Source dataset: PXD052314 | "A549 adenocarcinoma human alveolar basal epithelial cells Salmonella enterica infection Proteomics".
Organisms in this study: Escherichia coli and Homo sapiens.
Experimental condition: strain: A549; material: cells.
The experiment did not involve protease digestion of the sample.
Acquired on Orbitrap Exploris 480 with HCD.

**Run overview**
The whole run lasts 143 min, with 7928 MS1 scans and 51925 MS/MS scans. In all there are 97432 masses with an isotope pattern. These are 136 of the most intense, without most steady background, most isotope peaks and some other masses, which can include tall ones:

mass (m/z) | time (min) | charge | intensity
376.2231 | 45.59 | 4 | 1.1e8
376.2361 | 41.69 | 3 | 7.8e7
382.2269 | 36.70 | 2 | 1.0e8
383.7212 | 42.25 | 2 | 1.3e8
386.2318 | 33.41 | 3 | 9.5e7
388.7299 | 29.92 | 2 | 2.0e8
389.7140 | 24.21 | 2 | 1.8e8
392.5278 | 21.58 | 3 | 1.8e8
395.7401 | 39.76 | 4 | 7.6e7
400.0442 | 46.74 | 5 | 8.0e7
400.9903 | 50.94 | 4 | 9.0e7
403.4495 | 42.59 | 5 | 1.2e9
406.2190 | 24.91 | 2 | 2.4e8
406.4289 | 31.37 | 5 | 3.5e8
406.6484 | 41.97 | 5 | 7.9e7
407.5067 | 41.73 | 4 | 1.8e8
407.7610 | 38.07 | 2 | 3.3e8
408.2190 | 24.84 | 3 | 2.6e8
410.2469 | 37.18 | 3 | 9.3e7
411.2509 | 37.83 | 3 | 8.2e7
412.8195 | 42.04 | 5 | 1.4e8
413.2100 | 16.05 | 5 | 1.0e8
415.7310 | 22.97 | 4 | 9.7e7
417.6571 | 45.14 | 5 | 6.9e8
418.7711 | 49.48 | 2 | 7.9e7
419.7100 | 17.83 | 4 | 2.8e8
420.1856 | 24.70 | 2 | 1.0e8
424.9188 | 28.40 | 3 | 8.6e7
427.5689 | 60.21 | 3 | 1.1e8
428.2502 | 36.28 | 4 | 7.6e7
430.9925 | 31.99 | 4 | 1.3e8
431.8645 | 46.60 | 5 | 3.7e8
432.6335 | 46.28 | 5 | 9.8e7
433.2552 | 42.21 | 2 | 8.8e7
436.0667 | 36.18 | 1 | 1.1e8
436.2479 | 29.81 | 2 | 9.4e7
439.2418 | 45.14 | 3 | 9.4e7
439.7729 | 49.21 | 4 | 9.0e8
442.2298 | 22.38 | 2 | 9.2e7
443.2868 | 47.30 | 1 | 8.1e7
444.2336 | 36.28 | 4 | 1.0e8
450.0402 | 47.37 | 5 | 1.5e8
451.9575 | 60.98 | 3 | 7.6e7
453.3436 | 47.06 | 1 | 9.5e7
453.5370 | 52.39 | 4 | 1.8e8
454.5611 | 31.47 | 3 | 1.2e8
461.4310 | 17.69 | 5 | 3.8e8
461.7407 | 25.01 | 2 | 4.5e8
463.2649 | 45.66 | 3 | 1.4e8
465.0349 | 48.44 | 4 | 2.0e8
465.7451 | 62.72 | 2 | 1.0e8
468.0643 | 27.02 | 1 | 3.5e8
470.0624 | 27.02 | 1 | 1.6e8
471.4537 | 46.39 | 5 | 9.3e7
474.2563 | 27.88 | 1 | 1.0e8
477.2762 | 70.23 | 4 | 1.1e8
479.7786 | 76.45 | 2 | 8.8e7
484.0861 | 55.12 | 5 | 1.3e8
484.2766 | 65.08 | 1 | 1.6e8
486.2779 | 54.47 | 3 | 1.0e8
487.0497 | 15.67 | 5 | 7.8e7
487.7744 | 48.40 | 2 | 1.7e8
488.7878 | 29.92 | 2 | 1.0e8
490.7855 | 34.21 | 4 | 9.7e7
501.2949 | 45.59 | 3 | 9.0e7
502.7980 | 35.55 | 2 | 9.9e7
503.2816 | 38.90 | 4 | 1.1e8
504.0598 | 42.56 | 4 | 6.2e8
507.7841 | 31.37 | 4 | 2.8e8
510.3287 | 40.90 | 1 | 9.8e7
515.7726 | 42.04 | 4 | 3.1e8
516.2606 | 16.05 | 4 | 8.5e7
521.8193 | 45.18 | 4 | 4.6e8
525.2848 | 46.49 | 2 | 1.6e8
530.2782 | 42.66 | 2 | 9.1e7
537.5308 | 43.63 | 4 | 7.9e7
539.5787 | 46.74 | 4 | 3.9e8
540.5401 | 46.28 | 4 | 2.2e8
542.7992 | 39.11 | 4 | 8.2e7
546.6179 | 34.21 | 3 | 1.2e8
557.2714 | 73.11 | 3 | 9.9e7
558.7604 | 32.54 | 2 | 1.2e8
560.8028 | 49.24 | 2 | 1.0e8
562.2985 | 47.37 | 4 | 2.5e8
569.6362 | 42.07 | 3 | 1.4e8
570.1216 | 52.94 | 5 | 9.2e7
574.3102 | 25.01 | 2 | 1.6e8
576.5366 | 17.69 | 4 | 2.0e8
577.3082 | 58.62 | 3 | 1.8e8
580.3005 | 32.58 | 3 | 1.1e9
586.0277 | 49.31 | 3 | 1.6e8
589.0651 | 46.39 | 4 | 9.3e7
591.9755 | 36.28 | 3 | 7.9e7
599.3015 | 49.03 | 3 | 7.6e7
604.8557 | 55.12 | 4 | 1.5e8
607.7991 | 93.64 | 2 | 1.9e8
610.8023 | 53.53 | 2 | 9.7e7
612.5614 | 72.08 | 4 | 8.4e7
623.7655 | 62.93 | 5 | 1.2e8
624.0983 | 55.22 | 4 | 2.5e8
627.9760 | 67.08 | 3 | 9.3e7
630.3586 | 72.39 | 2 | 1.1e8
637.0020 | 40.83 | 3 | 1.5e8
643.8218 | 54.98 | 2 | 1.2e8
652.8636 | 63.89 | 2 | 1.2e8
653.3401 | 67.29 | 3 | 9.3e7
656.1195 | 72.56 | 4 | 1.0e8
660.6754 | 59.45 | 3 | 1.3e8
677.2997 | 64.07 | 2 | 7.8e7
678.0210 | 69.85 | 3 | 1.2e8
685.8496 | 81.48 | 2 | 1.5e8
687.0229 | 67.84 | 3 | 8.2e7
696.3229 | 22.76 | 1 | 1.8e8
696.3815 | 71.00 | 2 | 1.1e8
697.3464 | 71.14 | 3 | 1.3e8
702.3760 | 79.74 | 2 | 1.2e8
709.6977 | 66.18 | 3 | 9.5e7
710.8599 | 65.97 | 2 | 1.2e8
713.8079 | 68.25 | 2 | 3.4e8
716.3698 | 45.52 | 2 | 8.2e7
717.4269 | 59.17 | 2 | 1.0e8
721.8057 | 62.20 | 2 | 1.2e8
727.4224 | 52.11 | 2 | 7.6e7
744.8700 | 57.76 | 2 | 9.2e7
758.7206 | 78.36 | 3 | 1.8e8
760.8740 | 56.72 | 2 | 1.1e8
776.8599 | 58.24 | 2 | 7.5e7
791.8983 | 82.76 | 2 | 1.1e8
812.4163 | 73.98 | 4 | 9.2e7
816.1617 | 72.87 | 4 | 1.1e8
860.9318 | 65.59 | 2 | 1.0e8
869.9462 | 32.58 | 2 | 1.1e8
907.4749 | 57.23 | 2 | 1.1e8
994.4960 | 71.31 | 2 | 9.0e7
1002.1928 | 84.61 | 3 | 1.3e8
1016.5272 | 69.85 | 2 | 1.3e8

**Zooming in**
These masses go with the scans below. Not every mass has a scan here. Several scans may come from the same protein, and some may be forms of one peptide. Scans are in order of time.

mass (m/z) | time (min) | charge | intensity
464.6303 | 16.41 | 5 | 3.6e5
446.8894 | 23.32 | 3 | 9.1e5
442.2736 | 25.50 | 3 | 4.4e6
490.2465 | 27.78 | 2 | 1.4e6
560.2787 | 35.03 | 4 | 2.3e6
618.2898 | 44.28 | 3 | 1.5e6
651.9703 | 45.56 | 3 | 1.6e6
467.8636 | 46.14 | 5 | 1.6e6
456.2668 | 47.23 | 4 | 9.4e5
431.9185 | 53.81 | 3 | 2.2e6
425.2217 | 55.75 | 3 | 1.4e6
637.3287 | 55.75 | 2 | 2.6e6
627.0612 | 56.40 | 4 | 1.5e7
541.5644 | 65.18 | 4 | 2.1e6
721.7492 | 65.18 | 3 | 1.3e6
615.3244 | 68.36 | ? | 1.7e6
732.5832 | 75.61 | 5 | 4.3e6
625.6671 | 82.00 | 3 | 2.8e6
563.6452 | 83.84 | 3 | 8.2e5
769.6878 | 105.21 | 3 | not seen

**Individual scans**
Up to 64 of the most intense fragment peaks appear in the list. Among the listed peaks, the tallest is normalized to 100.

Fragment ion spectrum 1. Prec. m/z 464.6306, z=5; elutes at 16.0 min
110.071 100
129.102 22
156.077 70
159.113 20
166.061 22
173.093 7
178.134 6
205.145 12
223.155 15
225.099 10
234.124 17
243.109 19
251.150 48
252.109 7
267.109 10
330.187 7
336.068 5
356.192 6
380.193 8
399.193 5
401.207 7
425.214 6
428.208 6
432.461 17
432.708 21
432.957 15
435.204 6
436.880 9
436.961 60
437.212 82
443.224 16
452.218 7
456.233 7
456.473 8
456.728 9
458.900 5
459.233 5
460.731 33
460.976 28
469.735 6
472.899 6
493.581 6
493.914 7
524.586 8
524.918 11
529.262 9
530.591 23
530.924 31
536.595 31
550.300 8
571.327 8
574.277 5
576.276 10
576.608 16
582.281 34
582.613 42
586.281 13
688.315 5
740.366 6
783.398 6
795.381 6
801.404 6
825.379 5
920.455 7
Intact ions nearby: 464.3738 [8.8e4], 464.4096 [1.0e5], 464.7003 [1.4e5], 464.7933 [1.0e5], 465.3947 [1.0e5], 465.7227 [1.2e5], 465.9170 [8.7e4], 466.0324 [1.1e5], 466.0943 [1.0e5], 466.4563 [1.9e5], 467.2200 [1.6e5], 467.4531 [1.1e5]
Ranking: unidentified

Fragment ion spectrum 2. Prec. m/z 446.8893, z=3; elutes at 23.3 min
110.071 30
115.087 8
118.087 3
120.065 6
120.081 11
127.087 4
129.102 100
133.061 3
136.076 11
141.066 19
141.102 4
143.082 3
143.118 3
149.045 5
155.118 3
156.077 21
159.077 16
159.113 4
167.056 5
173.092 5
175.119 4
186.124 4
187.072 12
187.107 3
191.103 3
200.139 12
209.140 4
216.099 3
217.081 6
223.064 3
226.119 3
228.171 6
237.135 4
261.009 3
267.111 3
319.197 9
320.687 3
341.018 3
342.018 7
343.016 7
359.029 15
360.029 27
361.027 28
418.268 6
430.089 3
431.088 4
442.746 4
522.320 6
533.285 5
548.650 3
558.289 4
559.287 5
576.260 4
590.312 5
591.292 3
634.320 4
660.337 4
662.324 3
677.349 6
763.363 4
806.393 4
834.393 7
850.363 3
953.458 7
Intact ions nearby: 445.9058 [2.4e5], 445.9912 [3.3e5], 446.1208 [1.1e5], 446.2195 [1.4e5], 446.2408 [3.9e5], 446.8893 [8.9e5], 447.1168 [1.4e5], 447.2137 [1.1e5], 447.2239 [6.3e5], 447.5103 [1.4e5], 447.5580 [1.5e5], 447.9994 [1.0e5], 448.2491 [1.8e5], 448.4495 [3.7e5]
Ranking:
* ADAKFESGDVKAT: secure
Annotated peaks:
110.071 30 none
115.087 8 none
118.087 3 none
120.065 6 y1
120.081 11 imm. F
127.087 4 none
129.102 100 none
133.061 3 none
136.076 11 none
141.066 19 none
141.102 4 none
143.082 3 none
143.118 3 none
149.045 5 none
155.118 3 none
156.077 21 none
159.077 16 a2
159.113 4 none
167.056 5 none
173.092 5 y2-H2O
175.119 4 none
186.124 4 none
187.072 12 b2
187.107 3 none
191.103 3 y2
200.139 12 none
209.140 4 none
216.099 3 none
217.081 6 none
223.064 3 none
226.119 3 none
228.171 6 none
237.135 4 none
261.009 3 none
267.111 3 none
319.197 9 y3
320.687 3 none
341.018 3 none
342.018 7 none
343.016 7 none
359.029 15 none
360.029 27 none
361.027 28 none
418.268 6 y4
430.089 3 none
431.088 4 none
442.746 4 none
522.320 6 none
533.285 5 y5
548.650 3 none
558.289 4 none
559.287 5 none
576.260 4 none
590.312 5 y6
591.292 3 none
634.320 4 y12++
660.337 4 none
662.324 3 b6
677.349 6 y7
763.363 4 none
806.393 4 y8
834.393 7 none
850.363 3 none
953.458 7 y9

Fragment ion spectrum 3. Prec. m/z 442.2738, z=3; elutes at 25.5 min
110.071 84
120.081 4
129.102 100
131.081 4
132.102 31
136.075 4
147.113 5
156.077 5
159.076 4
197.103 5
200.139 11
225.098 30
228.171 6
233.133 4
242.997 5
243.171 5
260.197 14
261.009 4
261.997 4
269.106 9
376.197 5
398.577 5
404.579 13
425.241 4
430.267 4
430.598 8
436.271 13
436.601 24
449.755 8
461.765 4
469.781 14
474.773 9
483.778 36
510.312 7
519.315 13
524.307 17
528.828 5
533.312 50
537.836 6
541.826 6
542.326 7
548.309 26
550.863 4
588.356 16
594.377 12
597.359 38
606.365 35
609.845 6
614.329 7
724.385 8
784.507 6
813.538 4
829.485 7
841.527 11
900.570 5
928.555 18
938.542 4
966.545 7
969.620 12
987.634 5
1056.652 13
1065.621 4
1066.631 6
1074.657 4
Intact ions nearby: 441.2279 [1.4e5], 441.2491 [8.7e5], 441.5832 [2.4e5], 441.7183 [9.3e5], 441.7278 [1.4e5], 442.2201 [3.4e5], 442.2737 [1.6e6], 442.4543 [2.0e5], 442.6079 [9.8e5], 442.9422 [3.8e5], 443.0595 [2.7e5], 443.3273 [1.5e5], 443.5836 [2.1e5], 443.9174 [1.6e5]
Ranking:
* HSGKSIRTVVKI: probable
Annotated peaks:
110.071 84 imm. H
120.081 4 none
129.102 100 none
131.081 4 none
132.102 31 y1
136.075 4 none
147.113 5 none
156.077 5 none
159.076 4 none
197.103 5 a2
200.139 11 none
225.098 30 b2
228.171 6 internal VK
233.133 4 none
242.997 5 none
243.171 5 y2-NH3
260.197 14 y2
261.009 4 none
261.997 4 none
269.106 9 none
376.197 5 none
398.577 5 none
404.579 13 none
425.241 4 b8-H2O++
430.267 4 none
430.598 8 none
436.271 13 parent-H2O+++
436.601 24 parent-NH3+++
449.755 8 none
461.765 4 none
469.781 14 none
474.773 9 b9-H2O++
483.778 36 b9++
510.312 7 none
519.315 13 none
524.307 17 b10-H2O++
528.828 5 none
533.312 50 b10++
537.836 6 none
541.826 6 none
542.326 7 none
548.309 26 none
550.863 4 y10++
588.356 16 b11-H2O++
594.377 12 y11++
597.359 38 b11++
606.365 35 none
609.845 6 none
614.329 7 none
724.385 8 none
784.507 6 none
813.538 4 none
829.485 7 none
841.527 11 none
900.570 5 none
928.555 18 none
938.542 4 none
966.545 7 b9
969.620 12 none
987.634 5 none
1056.652 13 none
1065.621 4 b10
1066.631 6 none
1074.657 4 none

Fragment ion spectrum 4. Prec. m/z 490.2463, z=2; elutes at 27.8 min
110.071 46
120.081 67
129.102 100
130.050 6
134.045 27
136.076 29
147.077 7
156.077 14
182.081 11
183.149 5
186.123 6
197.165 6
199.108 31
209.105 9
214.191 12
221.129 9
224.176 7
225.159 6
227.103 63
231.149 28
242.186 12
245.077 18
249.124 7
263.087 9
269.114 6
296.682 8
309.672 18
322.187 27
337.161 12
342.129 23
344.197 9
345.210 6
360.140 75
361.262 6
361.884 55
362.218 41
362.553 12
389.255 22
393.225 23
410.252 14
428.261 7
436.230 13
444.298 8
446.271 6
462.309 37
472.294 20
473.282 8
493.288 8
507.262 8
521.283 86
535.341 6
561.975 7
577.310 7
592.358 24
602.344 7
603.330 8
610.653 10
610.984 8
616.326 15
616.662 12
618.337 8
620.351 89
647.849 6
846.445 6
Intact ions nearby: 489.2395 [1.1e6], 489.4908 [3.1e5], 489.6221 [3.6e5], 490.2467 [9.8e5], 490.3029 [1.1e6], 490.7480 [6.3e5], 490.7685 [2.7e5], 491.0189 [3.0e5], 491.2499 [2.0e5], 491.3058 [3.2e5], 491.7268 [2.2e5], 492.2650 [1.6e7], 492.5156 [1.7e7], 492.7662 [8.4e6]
Ranking:
* AIHAQVPED: secure
Annotated peaks:
110.071 46 imm. H
120.081 67 none
129.102 100 none
130.050 6 none
134.045 27 y1
136.076 29 none
147.077 7 none
156.077 14 none
182.081 11 none
183.149 5 none
186.123 6 none
197.165 6 none
199.108 31 none
209.105 9 none
214.191 12 none
221.129 9 none
224.176 7 none
225.159 6 none
227.103 63 none
231.149 28 none
242.186 12 none
245.077 18 y2-H2O
249.124 7 none
263.087 9 y2
269.114 6 none
296.682 8 none
309.672 18 none
322.187 27 b3
337.161 12 internal HAQ
342.129 23 y3-H2O
344.197 9 none
345.210 6 none
360.140 75 y3
361.262 6 none
361.884 55 none
362.218 41 none
362.553 12 none
389.255 22 none
393.225 23 b4
410.252 14 none
428.261 7 none
436.230 13 internal HAQV
444.298 8 none
446.271 6 none
462.309 37 none
472.294 20 none
473.282 8 none
493.288 8 a5
507.262 8 none
521.283 86 b5
535.341 6 none
561.975 7 none
577.310 7 none
592.358 24 a6
602.344 7 b6-H2O
603.330 8 b6-NH3
610.653 10 none
610.984 8 none
616.326 15 none
616.662 12 none
618.337 8 none
620.351 89 b6
647.849 6 none
846.445 6 b8

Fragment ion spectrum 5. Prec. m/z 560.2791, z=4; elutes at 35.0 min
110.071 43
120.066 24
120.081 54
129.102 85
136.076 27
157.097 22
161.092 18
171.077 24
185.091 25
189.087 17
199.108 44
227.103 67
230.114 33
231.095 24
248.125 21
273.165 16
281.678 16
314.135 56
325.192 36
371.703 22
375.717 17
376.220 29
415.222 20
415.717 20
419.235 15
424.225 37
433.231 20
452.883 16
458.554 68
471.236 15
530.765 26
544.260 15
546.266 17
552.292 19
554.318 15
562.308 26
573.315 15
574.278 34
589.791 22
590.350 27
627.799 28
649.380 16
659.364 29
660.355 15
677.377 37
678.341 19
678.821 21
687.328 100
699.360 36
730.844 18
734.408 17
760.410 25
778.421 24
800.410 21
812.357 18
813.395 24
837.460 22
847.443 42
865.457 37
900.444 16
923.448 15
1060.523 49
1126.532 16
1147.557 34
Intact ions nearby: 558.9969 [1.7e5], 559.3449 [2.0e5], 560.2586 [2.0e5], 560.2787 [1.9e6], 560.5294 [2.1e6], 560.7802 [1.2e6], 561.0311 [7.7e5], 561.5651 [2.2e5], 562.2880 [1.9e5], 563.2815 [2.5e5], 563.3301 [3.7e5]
Ranking:
* KRTGFSTSPESPYTHWKQT: secure
Annotated peaks:
110.071 43 imm. H
120.066 24 y1
120.081 54 imm. F
129.102 85 none
136.076 27 imm. Y
157.097 22 internal SP-CO
161.092 18 internal ST-CO
171.077 24 internal ST-H2O
185.091 25 internal SP
189.087 17 internal ST
199.108 44 internal PE-CO
227.103 67 internal PE
230.114 33 y2-H2O
231.095 24 y2-NH3
248.125 21 y2
273.165 16 none
281.678 16 none
314.135 56 internal SPE
325.192 36 none
371.703 22 none
375.717 17 none
376.220 29 y3
415.222 20 none
415.717 20 none
419.235 15 none
424.225 37 b8-H2O++
433.231 20 b8++
452.883 16 none
458.554 68 y11+++
471.236 15 none
530.765 26 y8++
544.260 15 none
546.266 17 none
552.292 19 none
554.318 15 none
562.308 26 none
573.315 15 b5-NH3
574.278 34 y9++
589.791 22 b11++
590.350 27 b5
627.799 28 none
649.380 16 a6
659.364 29 b6-H2O
660.355 15 b6-NH3
677.377 37 b6
678.341 19 none
678.821 21 y11-NH3++
687.328 100 y11++
699.360 36 y5
730.844 18 y12++
734.408 17 none
760.410 25 b7-H2O
778.421 24 b7
800.410 21 y6
812.357 18 none
813.395 24 none
837.460 22 a8
847.443 42 b8-H2O
865.457 37 b8
900.444 16 none
923.448 15 none
1060.523 49 y8
1126.532 16 none
1147.557 34 y9

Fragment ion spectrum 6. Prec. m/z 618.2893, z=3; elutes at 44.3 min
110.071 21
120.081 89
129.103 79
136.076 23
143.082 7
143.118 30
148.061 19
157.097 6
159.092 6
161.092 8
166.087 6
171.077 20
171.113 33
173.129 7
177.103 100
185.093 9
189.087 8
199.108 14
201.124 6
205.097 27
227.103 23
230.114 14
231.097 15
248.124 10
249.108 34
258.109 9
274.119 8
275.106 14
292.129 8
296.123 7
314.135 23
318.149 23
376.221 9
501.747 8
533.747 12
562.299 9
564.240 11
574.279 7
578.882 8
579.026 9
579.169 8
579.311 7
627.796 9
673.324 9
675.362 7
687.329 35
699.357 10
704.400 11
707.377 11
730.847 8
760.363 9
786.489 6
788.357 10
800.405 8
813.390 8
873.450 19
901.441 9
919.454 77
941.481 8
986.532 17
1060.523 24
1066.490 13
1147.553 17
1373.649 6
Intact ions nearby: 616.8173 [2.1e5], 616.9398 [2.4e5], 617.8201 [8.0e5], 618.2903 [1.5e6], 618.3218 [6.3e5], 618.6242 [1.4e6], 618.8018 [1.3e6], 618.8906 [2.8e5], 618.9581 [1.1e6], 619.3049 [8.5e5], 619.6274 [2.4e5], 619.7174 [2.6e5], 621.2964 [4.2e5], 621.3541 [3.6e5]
Against scan 5, the neutral mass is about 385.24 Da lighter. Shared peaks include that scan's y3, y5, y6, y8, y9, y9++, y11++ and y12++. Moved by the same mass: scan 5's b6 to 292.129 (b3 here).
Ranking:
* GFSTSPESPYTHWKQT: secure
Annotated peaks:
110.071 21 imm. H
120.081 89 imm. F
129.103 79 none
136.076 23 imm. Y
143.082 7 none
143.118 30 none
148.061 19 none
157.097 6 internal SP-CO
159.092 6 imm. W
161.092 8 internal ST-CO
166.087 6 none
171.077 20 internal ST-H2O
171.113 33 none
173.129 7 none
177.103 100 a2
185.093 9 internal SP
189.087 8 internal ST
199.108 14 internal PE-CO
201.124 6 none
205.097 27 b2
227.103 23 internal PE
230.114 14 y2-H2O
231.097 15 y2-NH3
248.124 10 y2
249.108 34 none
258.109 9 none
274.119 8 b3-H2O
275.106 14 none
292.129 8 b3
296.123 7 internal SPE-H2O
314.135 23 internal SPE
318.149 23 none
376.221 9 y3
501.747 8 none
533.747 12 none
562.299 9 y4
564.240 11 none
574.279 7 y9++
578.882 8 none
579.026 9 none
579.169 8 none
579.311 7 none
627.796 9 none
673.324 9 none
675.362 7 none
687.329 35 y11++
699.357 10 y5
704.400 11 none
707.377 11 none
730.847 8 y12++
760.363 9 none
786.489 6 none
788.357 10 none
800.405 8 y6
813.390 8 none
873.450 19 none
901.441 9 none
919.454 77 none
941.481 8 none
986.532 17 none
1060.523 24 y8
1066.490 13 none
1147.553 17 y9
1373.649 6 y11

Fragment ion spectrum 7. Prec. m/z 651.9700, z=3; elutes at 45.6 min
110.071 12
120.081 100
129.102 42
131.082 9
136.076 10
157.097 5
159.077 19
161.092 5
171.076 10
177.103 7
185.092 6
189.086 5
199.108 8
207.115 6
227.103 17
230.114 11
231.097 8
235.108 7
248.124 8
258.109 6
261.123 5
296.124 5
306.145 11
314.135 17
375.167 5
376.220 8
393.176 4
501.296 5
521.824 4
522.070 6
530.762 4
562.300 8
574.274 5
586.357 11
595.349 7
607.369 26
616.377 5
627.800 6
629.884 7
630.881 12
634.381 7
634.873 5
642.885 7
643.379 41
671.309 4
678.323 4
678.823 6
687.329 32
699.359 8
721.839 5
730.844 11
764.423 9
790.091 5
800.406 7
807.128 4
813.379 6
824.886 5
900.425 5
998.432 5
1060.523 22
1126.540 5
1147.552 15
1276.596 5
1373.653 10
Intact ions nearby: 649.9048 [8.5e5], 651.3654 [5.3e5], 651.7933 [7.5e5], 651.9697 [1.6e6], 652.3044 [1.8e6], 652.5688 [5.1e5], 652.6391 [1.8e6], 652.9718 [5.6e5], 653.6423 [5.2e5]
Relative to scan 6, this peptide measures about 101.04 Da heavier. Recurring here: scan 6's y4, y5, y6, y8, y9, y11, y11++ and y12++. Shifted by that mass: scan 6's b2 to 306.145 (b3 here), b3 to 393.176 (b4 here).
Ranking:
* TGFSTSPESPYTHWKQT: secure
Annotated peaks:
110.071 12 imm. H
120.081 100 imm. F
129.102 42 none
131.082 9 a2
136.076 10 imm. Y
157.097 5 internal SP-CO
159.077 19 b2
161.092 5 internal ST-CO
171.076 10 internal ST-H2O
177.103 7 none
185.092 6 internal SP
189.086 5 internal ST
199.108 8 internal PE-CO
207.115 6 internal FS-CO
227.103 17 internal PE
230.114 11 y2-H2O
231.097 8 y2-NH3
235.108 7 internal FS
248.124 8 y2
258.109 6 none
261.123 5 internal PY
296.124 5 internal SPE-H2O
306.145 11 b3
314.135 17 internal SPE
375.167 5 b4-H2O
376.220 8 y3
393.176 4 b4
501.296 5 none
521.824 4 none
522.070 6 none
530.762 4 y8++
562.300 8 y4
574.274 5 none
586.357 11 none
595.349 7 none
607.369 26 none
616.377 5 none
627.800 6 none
629.884 7 none
630.881 12 none
634.381 7 none
634.873 5 none
642.885 7 none
643.379 41 none
671.309 4 none
678.323 4 none
678.823 6 none
687.329 32 y11++
699.359 8 y5
721.839 5 y12-H2O++
730.844 11 y12++
764.423 9 none
790.091 5 none
800.406 7 y6
807.128 4 none
813.379 6 none
824.886 5 y14++
900.425 5 none
998.432 5 none
1060.523 22 y8
1126.540 5 none
1147.552 15 y9
1276.596 5 y10
1373.653 10 y11

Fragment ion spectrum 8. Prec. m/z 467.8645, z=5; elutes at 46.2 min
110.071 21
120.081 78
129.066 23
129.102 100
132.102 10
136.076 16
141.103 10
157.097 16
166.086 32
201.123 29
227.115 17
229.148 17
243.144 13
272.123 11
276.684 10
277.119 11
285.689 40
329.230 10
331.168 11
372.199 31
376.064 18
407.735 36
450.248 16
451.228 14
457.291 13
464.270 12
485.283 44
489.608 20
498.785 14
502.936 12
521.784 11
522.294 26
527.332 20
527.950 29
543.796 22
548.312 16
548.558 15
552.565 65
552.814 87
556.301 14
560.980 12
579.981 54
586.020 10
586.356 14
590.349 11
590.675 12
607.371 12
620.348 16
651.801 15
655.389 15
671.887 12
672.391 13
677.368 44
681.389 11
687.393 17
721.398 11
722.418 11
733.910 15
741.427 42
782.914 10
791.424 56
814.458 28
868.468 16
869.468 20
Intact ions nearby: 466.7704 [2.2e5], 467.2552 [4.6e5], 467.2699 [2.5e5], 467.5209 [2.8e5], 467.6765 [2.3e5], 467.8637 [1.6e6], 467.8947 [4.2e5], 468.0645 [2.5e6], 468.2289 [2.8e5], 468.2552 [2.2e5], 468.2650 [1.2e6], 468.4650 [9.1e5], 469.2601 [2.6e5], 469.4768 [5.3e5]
Ranking:
* GASRIIGVDINKDKFARAKEF: secure
Annotated peaks:
110.071 21 none
120.081 78 imm. F
129.066 23 b2
129.102 100 none
132.102 10 none
136.076 16 none
141.103 10 none
157.097 16 none
166.086 32 y1
201.123 29 none
227.115 17 none
229.148 17 none
243.144 13 b5++
272.123 11 internal GVD
276.684 10 none
277.119 11 y2-H2O
285.689 40 none
329.230 10 none
331.168 11 none
372.199 31 b4
376.064 18 none
407.735 36 none
450.248 16 none
451.228 14 none
457.291 13 a5
464.270 12 none
485.283 44 b5
489.608 20 y12+++
498.785 14 y8++
502.936 12 none
521.784 11 none
522.294 26 none
527.332 20 none
527.950 29 y13+++
543.796 22 none
548.312 16 none
548.558 15 none
552.565 65 none
552.814 87 none
556.301 14 y9++
560.980 12 y14+++
579.981 54 y15+++
586.020 10 none
586.356 14 none
590.349 11 none
590.675 12 none
607.371 12 none
620.348 16 y10++
651.801 15 none
655.389 15 b7
671.887 12 none
672.391 13 none
677.368 44 y11++
681.389 11 none
687.393 17 none
721.398 11 y6
722.418 11 none
733.910 15 y12++
741.427 42 none
782.914 10 y13-NH3++
791.424 56 y13++
814.458 28 none
868.468 16 y7
869.468 20 none

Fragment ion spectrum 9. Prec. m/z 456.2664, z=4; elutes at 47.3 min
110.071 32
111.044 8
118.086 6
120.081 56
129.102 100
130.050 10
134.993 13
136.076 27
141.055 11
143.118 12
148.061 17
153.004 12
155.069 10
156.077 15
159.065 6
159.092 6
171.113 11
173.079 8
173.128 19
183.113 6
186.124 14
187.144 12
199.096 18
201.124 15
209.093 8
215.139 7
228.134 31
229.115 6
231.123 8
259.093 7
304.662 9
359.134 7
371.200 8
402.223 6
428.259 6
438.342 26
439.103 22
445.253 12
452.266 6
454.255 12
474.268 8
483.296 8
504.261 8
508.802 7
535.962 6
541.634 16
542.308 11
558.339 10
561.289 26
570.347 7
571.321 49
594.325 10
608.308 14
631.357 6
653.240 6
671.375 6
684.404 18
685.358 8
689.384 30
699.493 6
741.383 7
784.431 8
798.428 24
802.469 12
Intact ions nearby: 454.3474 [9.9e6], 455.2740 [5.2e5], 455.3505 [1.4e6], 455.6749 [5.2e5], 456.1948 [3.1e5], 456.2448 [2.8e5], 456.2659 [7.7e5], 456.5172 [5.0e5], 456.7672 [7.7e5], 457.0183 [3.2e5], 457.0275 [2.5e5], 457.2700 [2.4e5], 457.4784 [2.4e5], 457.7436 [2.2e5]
Ranking:
* NKLDHVVTIIKGKVEE: secure
Annotated peaks:
110.071 32 imm. H
111.044 8 none
118.086 6 none
120.081 56 none
129.102 100 none
130.050 10 y1-H2O
134.993 13 none
136.076 27 none
141.055 11 none
143.118 12 none
148.061 17 y1
153.004 12 none
155.069 10 none
156.077 15 none
159.065 6 none
159.092 6 none
171.113 11 none
173.079 8 none
173.128 19 none
183.113 6 none
186.124 14 none
187.144 12 none
199.096 18 none
201.124 15 none
209.093 8 none
215.139 7 none
228.134 31 none
229.115 6 none
231.123 8 none
259.093 7 y2-H2O
304.662 9 b5++
359.134 7 none
371.200 8 none
402.223 6 none
428.259 6 none
438.342 26 none
439.103 22 none
445.253 12 b8-H2O++
452.266 6 none
454.255 12 b8++
474.268 8 none
483.296 8 none
504.261 8 none
508.802 7 y9++
535.962 6 none
541.634 16 none
542.308 11 none
558.339 10 y10++
561.289 26 y5
570.347 7 none
571.321 49 none
594.325 10 none
608.308 14 none
631.357 6 none
653.240 6 none
671.375 6 y6-H2O
684.404 18 none
685.358 8 none
689.384 30 y6
699.493 6 none
741.383 7 none
784.431 8 none
798.428 24 none
802.469 12 y7

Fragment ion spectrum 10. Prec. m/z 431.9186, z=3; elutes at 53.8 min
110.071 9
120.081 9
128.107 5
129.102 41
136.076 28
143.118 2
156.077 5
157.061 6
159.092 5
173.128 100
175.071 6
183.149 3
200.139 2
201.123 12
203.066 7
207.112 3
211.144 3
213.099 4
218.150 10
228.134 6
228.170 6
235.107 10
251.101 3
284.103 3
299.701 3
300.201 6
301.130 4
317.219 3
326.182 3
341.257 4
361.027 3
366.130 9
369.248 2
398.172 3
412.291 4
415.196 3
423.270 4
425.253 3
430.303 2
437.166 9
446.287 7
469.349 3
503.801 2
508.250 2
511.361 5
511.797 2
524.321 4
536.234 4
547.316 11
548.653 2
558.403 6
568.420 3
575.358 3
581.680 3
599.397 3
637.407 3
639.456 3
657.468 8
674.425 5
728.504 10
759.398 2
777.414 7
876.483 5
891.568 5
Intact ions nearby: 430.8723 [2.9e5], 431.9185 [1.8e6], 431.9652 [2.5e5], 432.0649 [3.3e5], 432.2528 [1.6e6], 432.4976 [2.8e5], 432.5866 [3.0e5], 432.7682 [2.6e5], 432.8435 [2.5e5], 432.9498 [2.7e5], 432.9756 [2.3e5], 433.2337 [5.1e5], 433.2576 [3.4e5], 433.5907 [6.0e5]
Ranking:
* SISDYAVKIVKA: secure
Annotated peaks:
110.071 9 none
120.081 9 none
128.107 5 none
129.102 41 none
136.076 28 imm. Y
143.118 2 none
156.077 5 none
157.061 6 none
159.092 5 none
173.128 100 a2
175.071 6 internal SD-CO
183.149 3 none
200.139 2 y2-H2O
201.123 12 b2
203.066 7 internal SD
207.112 3 internal YA-CO
211.144 3 none
213.099 4 none
218.150 10 y2
228.134 6 none
228.170 6 internal VK
235.107 10 internal YA
251.101 3 none
284.103 3 none
299.701 3 none
300.201 6 none
301.130 4 none
317.219 3 y3
326.182 3 none
341.257 4 internal VKI
361.027 3 none
366.130 9 internal SDY
369.248 2 none
398.172 3 none
412.291 4 y4-H2O
415.196 3 none
423.270 4 none
425.253 3 none
430.303 2 y4
437.166 9 internal SDYA
446.287 7 y8++
469.349 3 internal KIVK
503.801 2 y9++
508.250 2 none
511.361 5 none
511.797 2 none
524.321 4 none
536.234 4 none
547.316 11 y10++
548.653 2 none
558.403 6 y5
568.420 3 none
575.358 3 none
581.680 3 none
599.397 3 none
637.407 3 none
639.456 3 none
657.468 8 y6
674.425 5 none
728.504 10 y7
759.398 2 none
777.414 7 none
876.483 5 none
891.568 5 y8

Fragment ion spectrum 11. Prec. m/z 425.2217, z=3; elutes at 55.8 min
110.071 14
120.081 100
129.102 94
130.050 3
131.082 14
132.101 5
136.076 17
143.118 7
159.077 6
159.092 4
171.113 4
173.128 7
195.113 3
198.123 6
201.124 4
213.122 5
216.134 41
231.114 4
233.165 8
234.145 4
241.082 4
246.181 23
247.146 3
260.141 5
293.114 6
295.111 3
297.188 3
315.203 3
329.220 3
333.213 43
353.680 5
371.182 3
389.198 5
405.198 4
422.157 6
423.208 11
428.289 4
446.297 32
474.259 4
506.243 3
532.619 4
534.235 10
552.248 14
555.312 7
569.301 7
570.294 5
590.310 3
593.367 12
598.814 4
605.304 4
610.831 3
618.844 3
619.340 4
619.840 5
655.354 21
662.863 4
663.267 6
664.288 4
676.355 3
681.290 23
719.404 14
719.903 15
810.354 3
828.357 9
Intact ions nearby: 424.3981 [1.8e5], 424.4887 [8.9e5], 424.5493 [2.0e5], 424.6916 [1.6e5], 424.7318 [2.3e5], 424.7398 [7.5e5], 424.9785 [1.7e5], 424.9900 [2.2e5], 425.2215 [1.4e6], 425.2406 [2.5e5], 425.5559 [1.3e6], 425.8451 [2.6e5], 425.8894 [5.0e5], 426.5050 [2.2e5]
Ranking:
* KMYEEFLSKV: secure
Annotated peaks:
110.071 14 none
120.081 100 imm. F
129.102 94 none
130.050 3 none
131.082 14 none
132.101 5 none
136.076 17 imm. Y
143.118 7 none
159.077 6 none
159.092 4 none
171.113 4 none
173.128 7 internal LS-CO
195.113 3 none
198.123 6 internal SK-H2O
201.124 4 internal LS
213.122 5 none
216.134 41 internal SK
231.114 4 none
233.165 8 none
234.145 4 none
241.082 4 none
246.181 23 y2
247.146 3 none
260.141 5 b2
293.114 6 internal YE
295.111 3 internal MY
297.188 3 y5++
315.203 3 y3-H2O
329.220 3 internal LSK
333.213 43 y3
353.680 5 none
371.182 3 none
389.198 5 none
405.198 4 b3-H2O
422.157 6 internal YEE
423.208 11 b3
428.289 4 y4-H2O
446.297 32 y4
474.259 4 none
506.243 3 none
532.619 4 none
534.235 10 b4-H2O
552.248 14 b4
555.312 7 none
569.301 7 none
570.294 5 none
590.310 3 none
593.367 12 y5
598.814 4 none
605.304 4 none
610.831 3 none
618.844 3 none
619.340 4 none
619.840 5 none
655.354 21 none
662.863 4 none
663.267 6 none
664.288 4 none
676.355 3 none
681.290 23 b5
719.404 14 none
719.903 15 none
810.354 3 b6-H2O
828.357 9 b6

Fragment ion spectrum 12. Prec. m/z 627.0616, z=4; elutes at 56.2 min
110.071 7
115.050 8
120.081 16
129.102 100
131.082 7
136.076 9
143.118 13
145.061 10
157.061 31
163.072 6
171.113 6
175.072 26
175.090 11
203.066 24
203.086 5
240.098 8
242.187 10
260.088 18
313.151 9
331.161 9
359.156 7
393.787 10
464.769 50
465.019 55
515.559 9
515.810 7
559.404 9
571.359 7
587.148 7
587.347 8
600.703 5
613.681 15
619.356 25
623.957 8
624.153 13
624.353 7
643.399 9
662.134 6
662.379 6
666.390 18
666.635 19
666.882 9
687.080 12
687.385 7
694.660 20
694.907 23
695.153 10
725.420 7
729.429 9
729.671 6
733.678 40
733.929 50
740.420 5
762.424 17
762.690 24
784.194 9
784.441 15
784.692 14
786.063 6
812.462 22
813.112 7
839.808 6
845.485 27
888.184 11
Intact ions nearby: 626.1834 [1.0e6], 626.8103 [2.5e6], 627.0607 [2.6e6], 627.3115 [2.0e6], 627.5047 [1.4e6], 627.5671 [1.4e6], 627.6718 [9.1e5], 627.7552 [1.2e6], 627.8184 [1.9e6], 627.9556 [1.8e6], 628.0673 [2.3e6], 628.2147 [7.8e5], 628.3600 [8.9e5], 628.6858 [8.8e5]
Ranking: unknown

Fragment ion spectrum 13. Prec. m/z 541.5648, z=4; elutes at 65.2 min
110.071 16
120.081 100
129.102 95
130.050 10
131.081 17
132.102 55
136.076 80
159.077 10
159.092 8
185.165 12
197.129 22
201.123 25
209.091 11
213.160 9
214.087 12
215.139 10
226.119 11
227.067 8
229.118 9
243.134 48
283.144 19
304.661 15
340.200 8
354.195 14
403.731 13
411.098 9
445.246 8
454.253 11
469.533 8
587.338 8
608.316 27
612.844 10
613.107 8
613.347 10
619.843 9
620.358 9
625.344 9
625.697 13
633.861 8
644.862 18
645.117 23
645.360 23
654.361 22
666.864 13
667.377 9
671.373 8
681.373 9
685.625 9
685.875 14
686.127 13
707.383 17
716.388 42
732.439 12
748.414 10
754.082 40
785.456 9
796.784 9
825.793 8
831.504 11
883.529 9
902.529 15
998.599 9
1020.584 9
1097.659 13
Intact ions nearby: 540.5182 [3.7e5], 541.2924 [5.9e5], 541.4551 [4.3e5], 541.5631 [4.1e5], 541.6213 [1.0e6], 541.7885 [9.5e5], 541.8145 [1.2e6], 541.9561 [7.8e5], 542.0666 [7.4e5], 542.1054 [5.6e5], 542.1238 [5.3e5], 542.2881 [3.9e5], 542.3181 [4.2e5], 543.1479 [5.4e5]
Ranking:
* NKLDHVVTIIKGKVEEVEL: probable
Annotated peaks:
110.071 16 imm. H
120.081 100 none
129.102 95 none
130.050 10 none
131.081 17 none
132.102 55 y1
136.076 80 none
159.077 10 none
159.092 8 none
185.165 12 none
197.129 22 none
201.123 25 none
209.091 11 none
213.160 9 none
214.087 12 none
215.139 10 none
226.119 11 b2-NH3
227.067 8 none
229.118 9 none
243.134 48 y2-H2O
283.144 19 none
304.661 15 b5++
340.200 8 none
354.195 14 b6++
403.731 13 b7++
411.098 9 none
445.246 8 b8-H2O++
454.253 11 b8++
469.533 8 none
587.338 8 none
608.316 27 b5
612.844 10 none
613.107 8 none
613.347 10 none
619.843 9 none
620.358 9 y11-NH3++
625.344 9 none
625.697 13 none
633.861 8 none
644.862 18 none
645.117 23 none
645.360 23 none
654.361 22 none
666.864 13 none
667.377 9 none
671.373 8 none
681.373 9 none
685.625 9 none
685.875 14 none
686.127 13 none
707.383 17 b6
716.388 42 none
732.439 12 none
748.414 10 none
754.082 40 none
785.456 9 none
796.784 9 none
825.793 8 none
831.504 11 none
883.529 9 none
902.529 15 b16++
998.599 9 none
1020.584 9 b9
1097.659 13 none

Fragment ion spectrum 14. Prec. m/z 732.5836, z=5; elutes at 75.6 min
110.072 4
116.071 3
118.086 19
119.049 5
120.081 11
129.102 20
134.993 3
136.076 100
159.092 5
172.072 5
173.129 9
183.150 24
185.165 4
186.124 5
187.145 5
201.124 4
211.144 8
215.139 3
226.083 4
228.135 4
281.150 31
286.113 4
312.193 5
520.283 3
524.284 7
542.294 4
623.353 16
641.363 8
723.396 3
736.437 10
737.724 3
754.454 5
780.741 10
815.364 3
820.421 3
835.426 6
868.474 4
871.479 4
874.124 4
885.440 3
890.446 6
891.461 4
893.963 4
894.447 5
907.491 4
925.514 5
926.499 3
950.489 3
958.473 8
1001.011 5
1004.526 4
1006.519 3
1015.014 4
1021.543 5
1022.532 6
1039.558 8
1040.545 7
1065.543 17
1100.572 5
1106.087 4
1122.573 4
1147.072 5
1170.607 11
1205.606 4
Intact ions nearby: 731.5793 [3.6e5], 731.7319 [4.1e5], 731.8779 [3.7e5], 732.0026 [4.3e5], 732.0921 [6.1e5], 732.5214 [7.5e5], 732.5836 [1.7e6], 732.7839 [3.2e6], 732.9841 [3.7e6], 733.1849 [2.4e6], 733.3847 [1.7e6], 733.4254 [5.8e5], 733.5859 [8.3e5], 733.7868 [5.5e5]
Ranking: none found

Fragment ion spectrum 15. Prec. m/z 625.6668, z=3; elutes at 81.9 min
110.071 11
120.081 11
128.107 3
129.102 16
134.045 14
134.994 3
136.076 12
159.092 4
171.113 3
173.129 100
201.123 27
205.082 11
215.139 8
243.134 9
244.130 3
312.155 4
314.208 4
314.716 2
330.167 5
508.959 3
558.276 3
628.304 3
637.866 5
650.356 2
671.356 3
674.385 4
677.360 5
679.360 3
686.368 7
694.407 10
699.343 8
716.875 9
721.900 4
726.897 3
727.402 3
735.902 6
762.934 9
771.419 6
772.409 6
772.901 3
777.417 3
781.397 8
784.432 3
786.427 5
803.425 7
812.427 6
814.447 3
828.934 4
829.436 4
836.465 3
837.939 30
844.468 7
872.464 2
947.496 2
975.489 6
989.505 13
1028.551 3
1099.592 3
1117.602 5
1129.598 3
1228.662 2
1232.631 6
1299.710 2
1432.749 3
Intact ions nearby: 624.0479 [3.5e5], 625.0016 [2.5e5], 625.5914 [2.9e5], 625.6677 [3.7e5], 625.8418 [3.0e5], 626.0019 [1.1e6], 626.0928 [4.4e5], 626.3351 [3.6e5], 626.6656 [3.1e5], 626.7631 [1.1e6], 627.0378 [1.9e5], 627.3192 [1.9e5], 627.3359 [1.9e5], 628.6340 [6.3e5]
Ranking:
* SILESLDKWERLTVAD: secure
Annotated peaks:
110.071 11 none
120.081 11 none
128.107 3 none
129.102 16 none
134.045 14 y1
134.994 3 none
136.076 12 none
159.092 4 imm. W
171.113 3 internal VA
173.129 100 a2
201.123 27 b2
205.082 11 y2
215.139 8 internal LT
243.134 9 internal LE
244.130 3 internal DK
312.155 4 internal LES-H2O
314.208 4 b3
314.716 2 none
330.167 5 internal LES
508.959 3 none
558.276 3 none
628.304 3 none
637.866 5 none
650.356 2 none
671.356 3 none
674.385 4 y6
677.360 5 none
679.360 3 b11++
686.368 7 none
694.407 10 none
699.343 8 none
716.875 9 y12++
721.900 4 none
726.897 3 b12-H2O++
727.402 3 b12-H2O++ isotope
735.902 6 b12++
762.934 9 none
771.419 6 none
772.409 6 none
772.901 3 none
777.417 3 b13-H2O++
781.397 8 y13++
784.432 3 none
786.427 5 b13++
803.425 7 y7
812.427 6 none
814.447 3 none
828.934 4 y14-H2O++
829.436 4 y14-H2O++ isotope
836.465 3 none
837.939 30 y14++
844.468 7 none
872.464 2 none
947.496 2 none
975.489 6 none
989.505 13 y8
1028.551 3 none
1099.592 3 y9-H2O
1117.602 5 y9
1129.598 3 none
1228.662 2 none
1232.631 6 y10
1299.710 2 none
1432.749 3 y12

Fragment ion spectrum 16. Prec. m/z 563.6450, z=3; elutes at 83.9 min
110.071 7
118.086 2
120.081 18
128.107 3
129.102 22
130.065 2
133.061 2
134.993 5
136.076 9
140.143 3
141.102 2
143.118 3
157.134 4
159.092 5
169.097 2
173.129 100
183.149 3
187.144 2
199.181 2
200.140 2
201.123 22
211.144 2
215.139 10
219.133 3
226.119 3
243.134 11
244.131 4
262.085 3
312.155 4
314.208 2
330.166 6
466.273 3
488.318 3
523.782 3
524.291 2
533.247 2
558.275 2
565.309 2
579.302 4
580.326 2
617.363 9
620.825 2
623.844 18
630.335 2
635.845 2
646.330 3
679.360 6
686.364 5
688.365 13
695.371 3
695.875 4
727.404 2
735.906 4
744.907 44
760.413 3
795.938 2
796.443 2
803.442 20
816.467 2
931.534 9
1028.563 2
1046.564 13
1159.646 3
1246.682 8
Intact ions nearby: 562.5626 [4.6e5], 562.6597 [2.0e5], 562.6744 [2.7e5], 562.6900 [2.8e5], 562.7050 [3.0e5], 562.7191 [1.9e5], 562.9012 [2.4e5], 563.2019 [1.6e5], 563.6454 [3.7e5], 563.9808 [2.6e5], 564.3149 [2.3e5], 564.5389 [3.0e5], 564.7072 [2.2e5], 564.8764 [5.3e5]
Against scan 15, this peptide measures about 186.07 Da lighter. The peaks in common include scan 15's b2, b3, b11++ and b12++. Moved by the same mass: scan 15's y6 to 488.318 (y4 here), y7 to 617.363 (y5 here), y8 to 803.442 (y6 here), y9 to 931.534 (y7 here), y10 to 1046.564 (y8 here).
Ranking:
* SILESLDKWERLTV: secure
Annotated peaks:
110.071 7 none
118.086 2 y1
120.081 18 none
128.107 3 none
129.102 22 none
130.065 2 none
133.061 2 none
134.993 5 none
136.076 9 none
140.143 3 none
141.102 2 none
143.118 3 none
157.134 4 none
159.092 5 imm. W
169.097 2 none
173.129 100 a2
183.149 3 none
187.144 2 internal LT-CO
199.181 2 none
200.140 2 none
201.123 22 b2
211.144 2 none
215.139 10 internal LT
219.133 3 y2
226.119 3 none
243.134 11 internal LE
244.131 4 internal DK
262.085 3 none
312.155 4 internal LES-H2O
314.208 2 b3
330.166 6 internal LES
466.273 3 y7++
488.318 3 y4
523.782 3 y8++
524.291 2 none
533.247 2 none
558.275 2 none
565.309 2 none
579.302 4 none
580.326 2 y9++
617.363 9 y5
620.825 2 none
623.844 18 y10++
630.335 2 none
635.845 2 none
646.330 3 none
679.360 6 b11++
686.364 5 none
688.365 13 y11++
695.371 3 none
695.875 4 none
727.404 2 none
735.906 4 b12++
744.907 44 y12++
760.413 3 none
795.938 2 none
796.443 2 none
803.442 20 y6
816.467 2 none
931.534 9 y7
1028.563 2 y8-H2O
1046.564 13 y8
1159.646 3 y9
1246.682 8 y10

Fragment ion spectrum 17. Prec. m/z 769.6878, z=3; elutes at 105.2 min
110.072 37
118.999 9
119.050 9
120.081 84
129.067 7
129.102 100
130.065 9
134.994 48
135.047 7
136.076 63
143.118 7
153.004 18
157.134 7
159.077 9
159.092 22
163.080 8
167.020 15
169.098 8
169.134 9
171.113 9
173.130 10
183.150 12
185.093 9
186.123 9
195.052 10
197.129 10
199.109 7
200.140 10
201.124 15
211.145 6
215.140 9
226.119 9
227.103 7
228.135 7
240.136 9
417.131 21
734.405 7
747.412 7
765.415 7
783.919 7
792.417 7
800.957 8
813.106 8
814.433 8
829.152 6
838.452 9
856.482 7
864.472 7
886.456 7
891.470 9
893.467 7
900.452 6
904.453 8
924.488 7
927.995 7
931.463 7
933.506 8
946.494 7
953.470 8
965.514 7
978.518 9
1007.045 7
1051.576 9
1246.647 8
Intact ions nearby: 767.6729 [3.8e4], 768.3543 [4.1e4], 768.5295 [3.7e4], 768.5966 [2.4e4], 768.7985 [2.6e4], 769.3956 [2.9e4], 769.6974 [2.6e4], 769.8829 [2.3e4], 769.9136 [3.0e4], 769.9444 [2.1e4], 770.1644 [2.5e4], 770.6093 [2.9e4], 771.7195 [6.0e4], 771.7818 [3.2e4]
Ranking: unassigned

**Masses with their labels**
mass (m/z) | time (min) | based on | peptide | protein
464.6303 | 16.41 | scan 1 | unknown | -
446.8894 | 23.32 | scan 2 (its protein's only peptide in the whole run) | ADAKFESGDVKAT | COMMD4 (rests on one peptide)
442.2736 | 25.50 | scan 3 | HSGKSIRTVVKI | ADH5
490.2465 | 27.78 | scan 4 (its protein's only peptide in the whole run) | AIHAQVPED | RNASEH2C (rests on one peptide)
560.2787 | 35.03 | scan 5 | KRTGFSTSPESPYTHWKQT | PRMT1
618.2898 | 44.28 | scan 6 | GFSTSPESPYTHWKQT | PRMT1
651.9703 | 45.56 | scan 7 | TGFSTSPESPYTHWKQT | PRMT1
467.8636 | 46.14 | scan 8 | GASRIIGVDINKDKFARAKEF | ADH5
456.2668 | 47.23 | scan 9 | NKLDHVVTIIKGKVEE | PRMT1
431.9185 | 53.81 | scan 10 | SISDYAVKIVKA | PRMT1
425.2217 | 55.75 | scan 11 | KMYEEFLSKV | PRKAR1A (or a close relative)
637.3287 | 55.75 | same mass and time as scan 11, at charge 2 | KMYEEFLSKV | PRKAR1A (or a close relative)
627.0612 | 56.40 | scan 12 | unknown | -
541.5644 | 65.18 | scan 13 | NKLDHVVTIIKGKVEEVEL | PRMT1
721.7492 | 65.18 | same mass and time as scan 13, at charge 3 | NKLDHVVTIIKGKVEEVEL | PRMT1
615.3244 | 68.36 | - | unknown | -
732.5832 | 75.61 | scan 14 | unknown | -
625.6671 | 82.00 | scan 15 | SILESLDKWERLTVAD | PRKAR1A
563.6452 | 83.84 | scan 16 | SILESLDKWERLTV | PRKAR1A
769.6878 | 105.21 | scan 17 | unknown | -

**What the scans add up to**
- Scans 3 and 8: 2 peptides of Alcohol dehydrogenase class-3 (ADH5, P11766). These scans cover residues 215-235 and 363-374 of its 374 residues.
- Scans 5, 6, 7, 9, 10 and 13: 6 peptides of Protein arginine N-methyltransferase 1 (PRMT1, Q99873). These scans cover residues 121-151 and 297-315 of its 371 residues.
- Scans 11, 15 and 16: 3 peptides of cAMP-dependent protein kinase type I-alpha regulatory subunit (PRKAR1A, P10644). These scans cover residues 244-269 of its 381 residues. 1 of the peptides could also come from a close relative.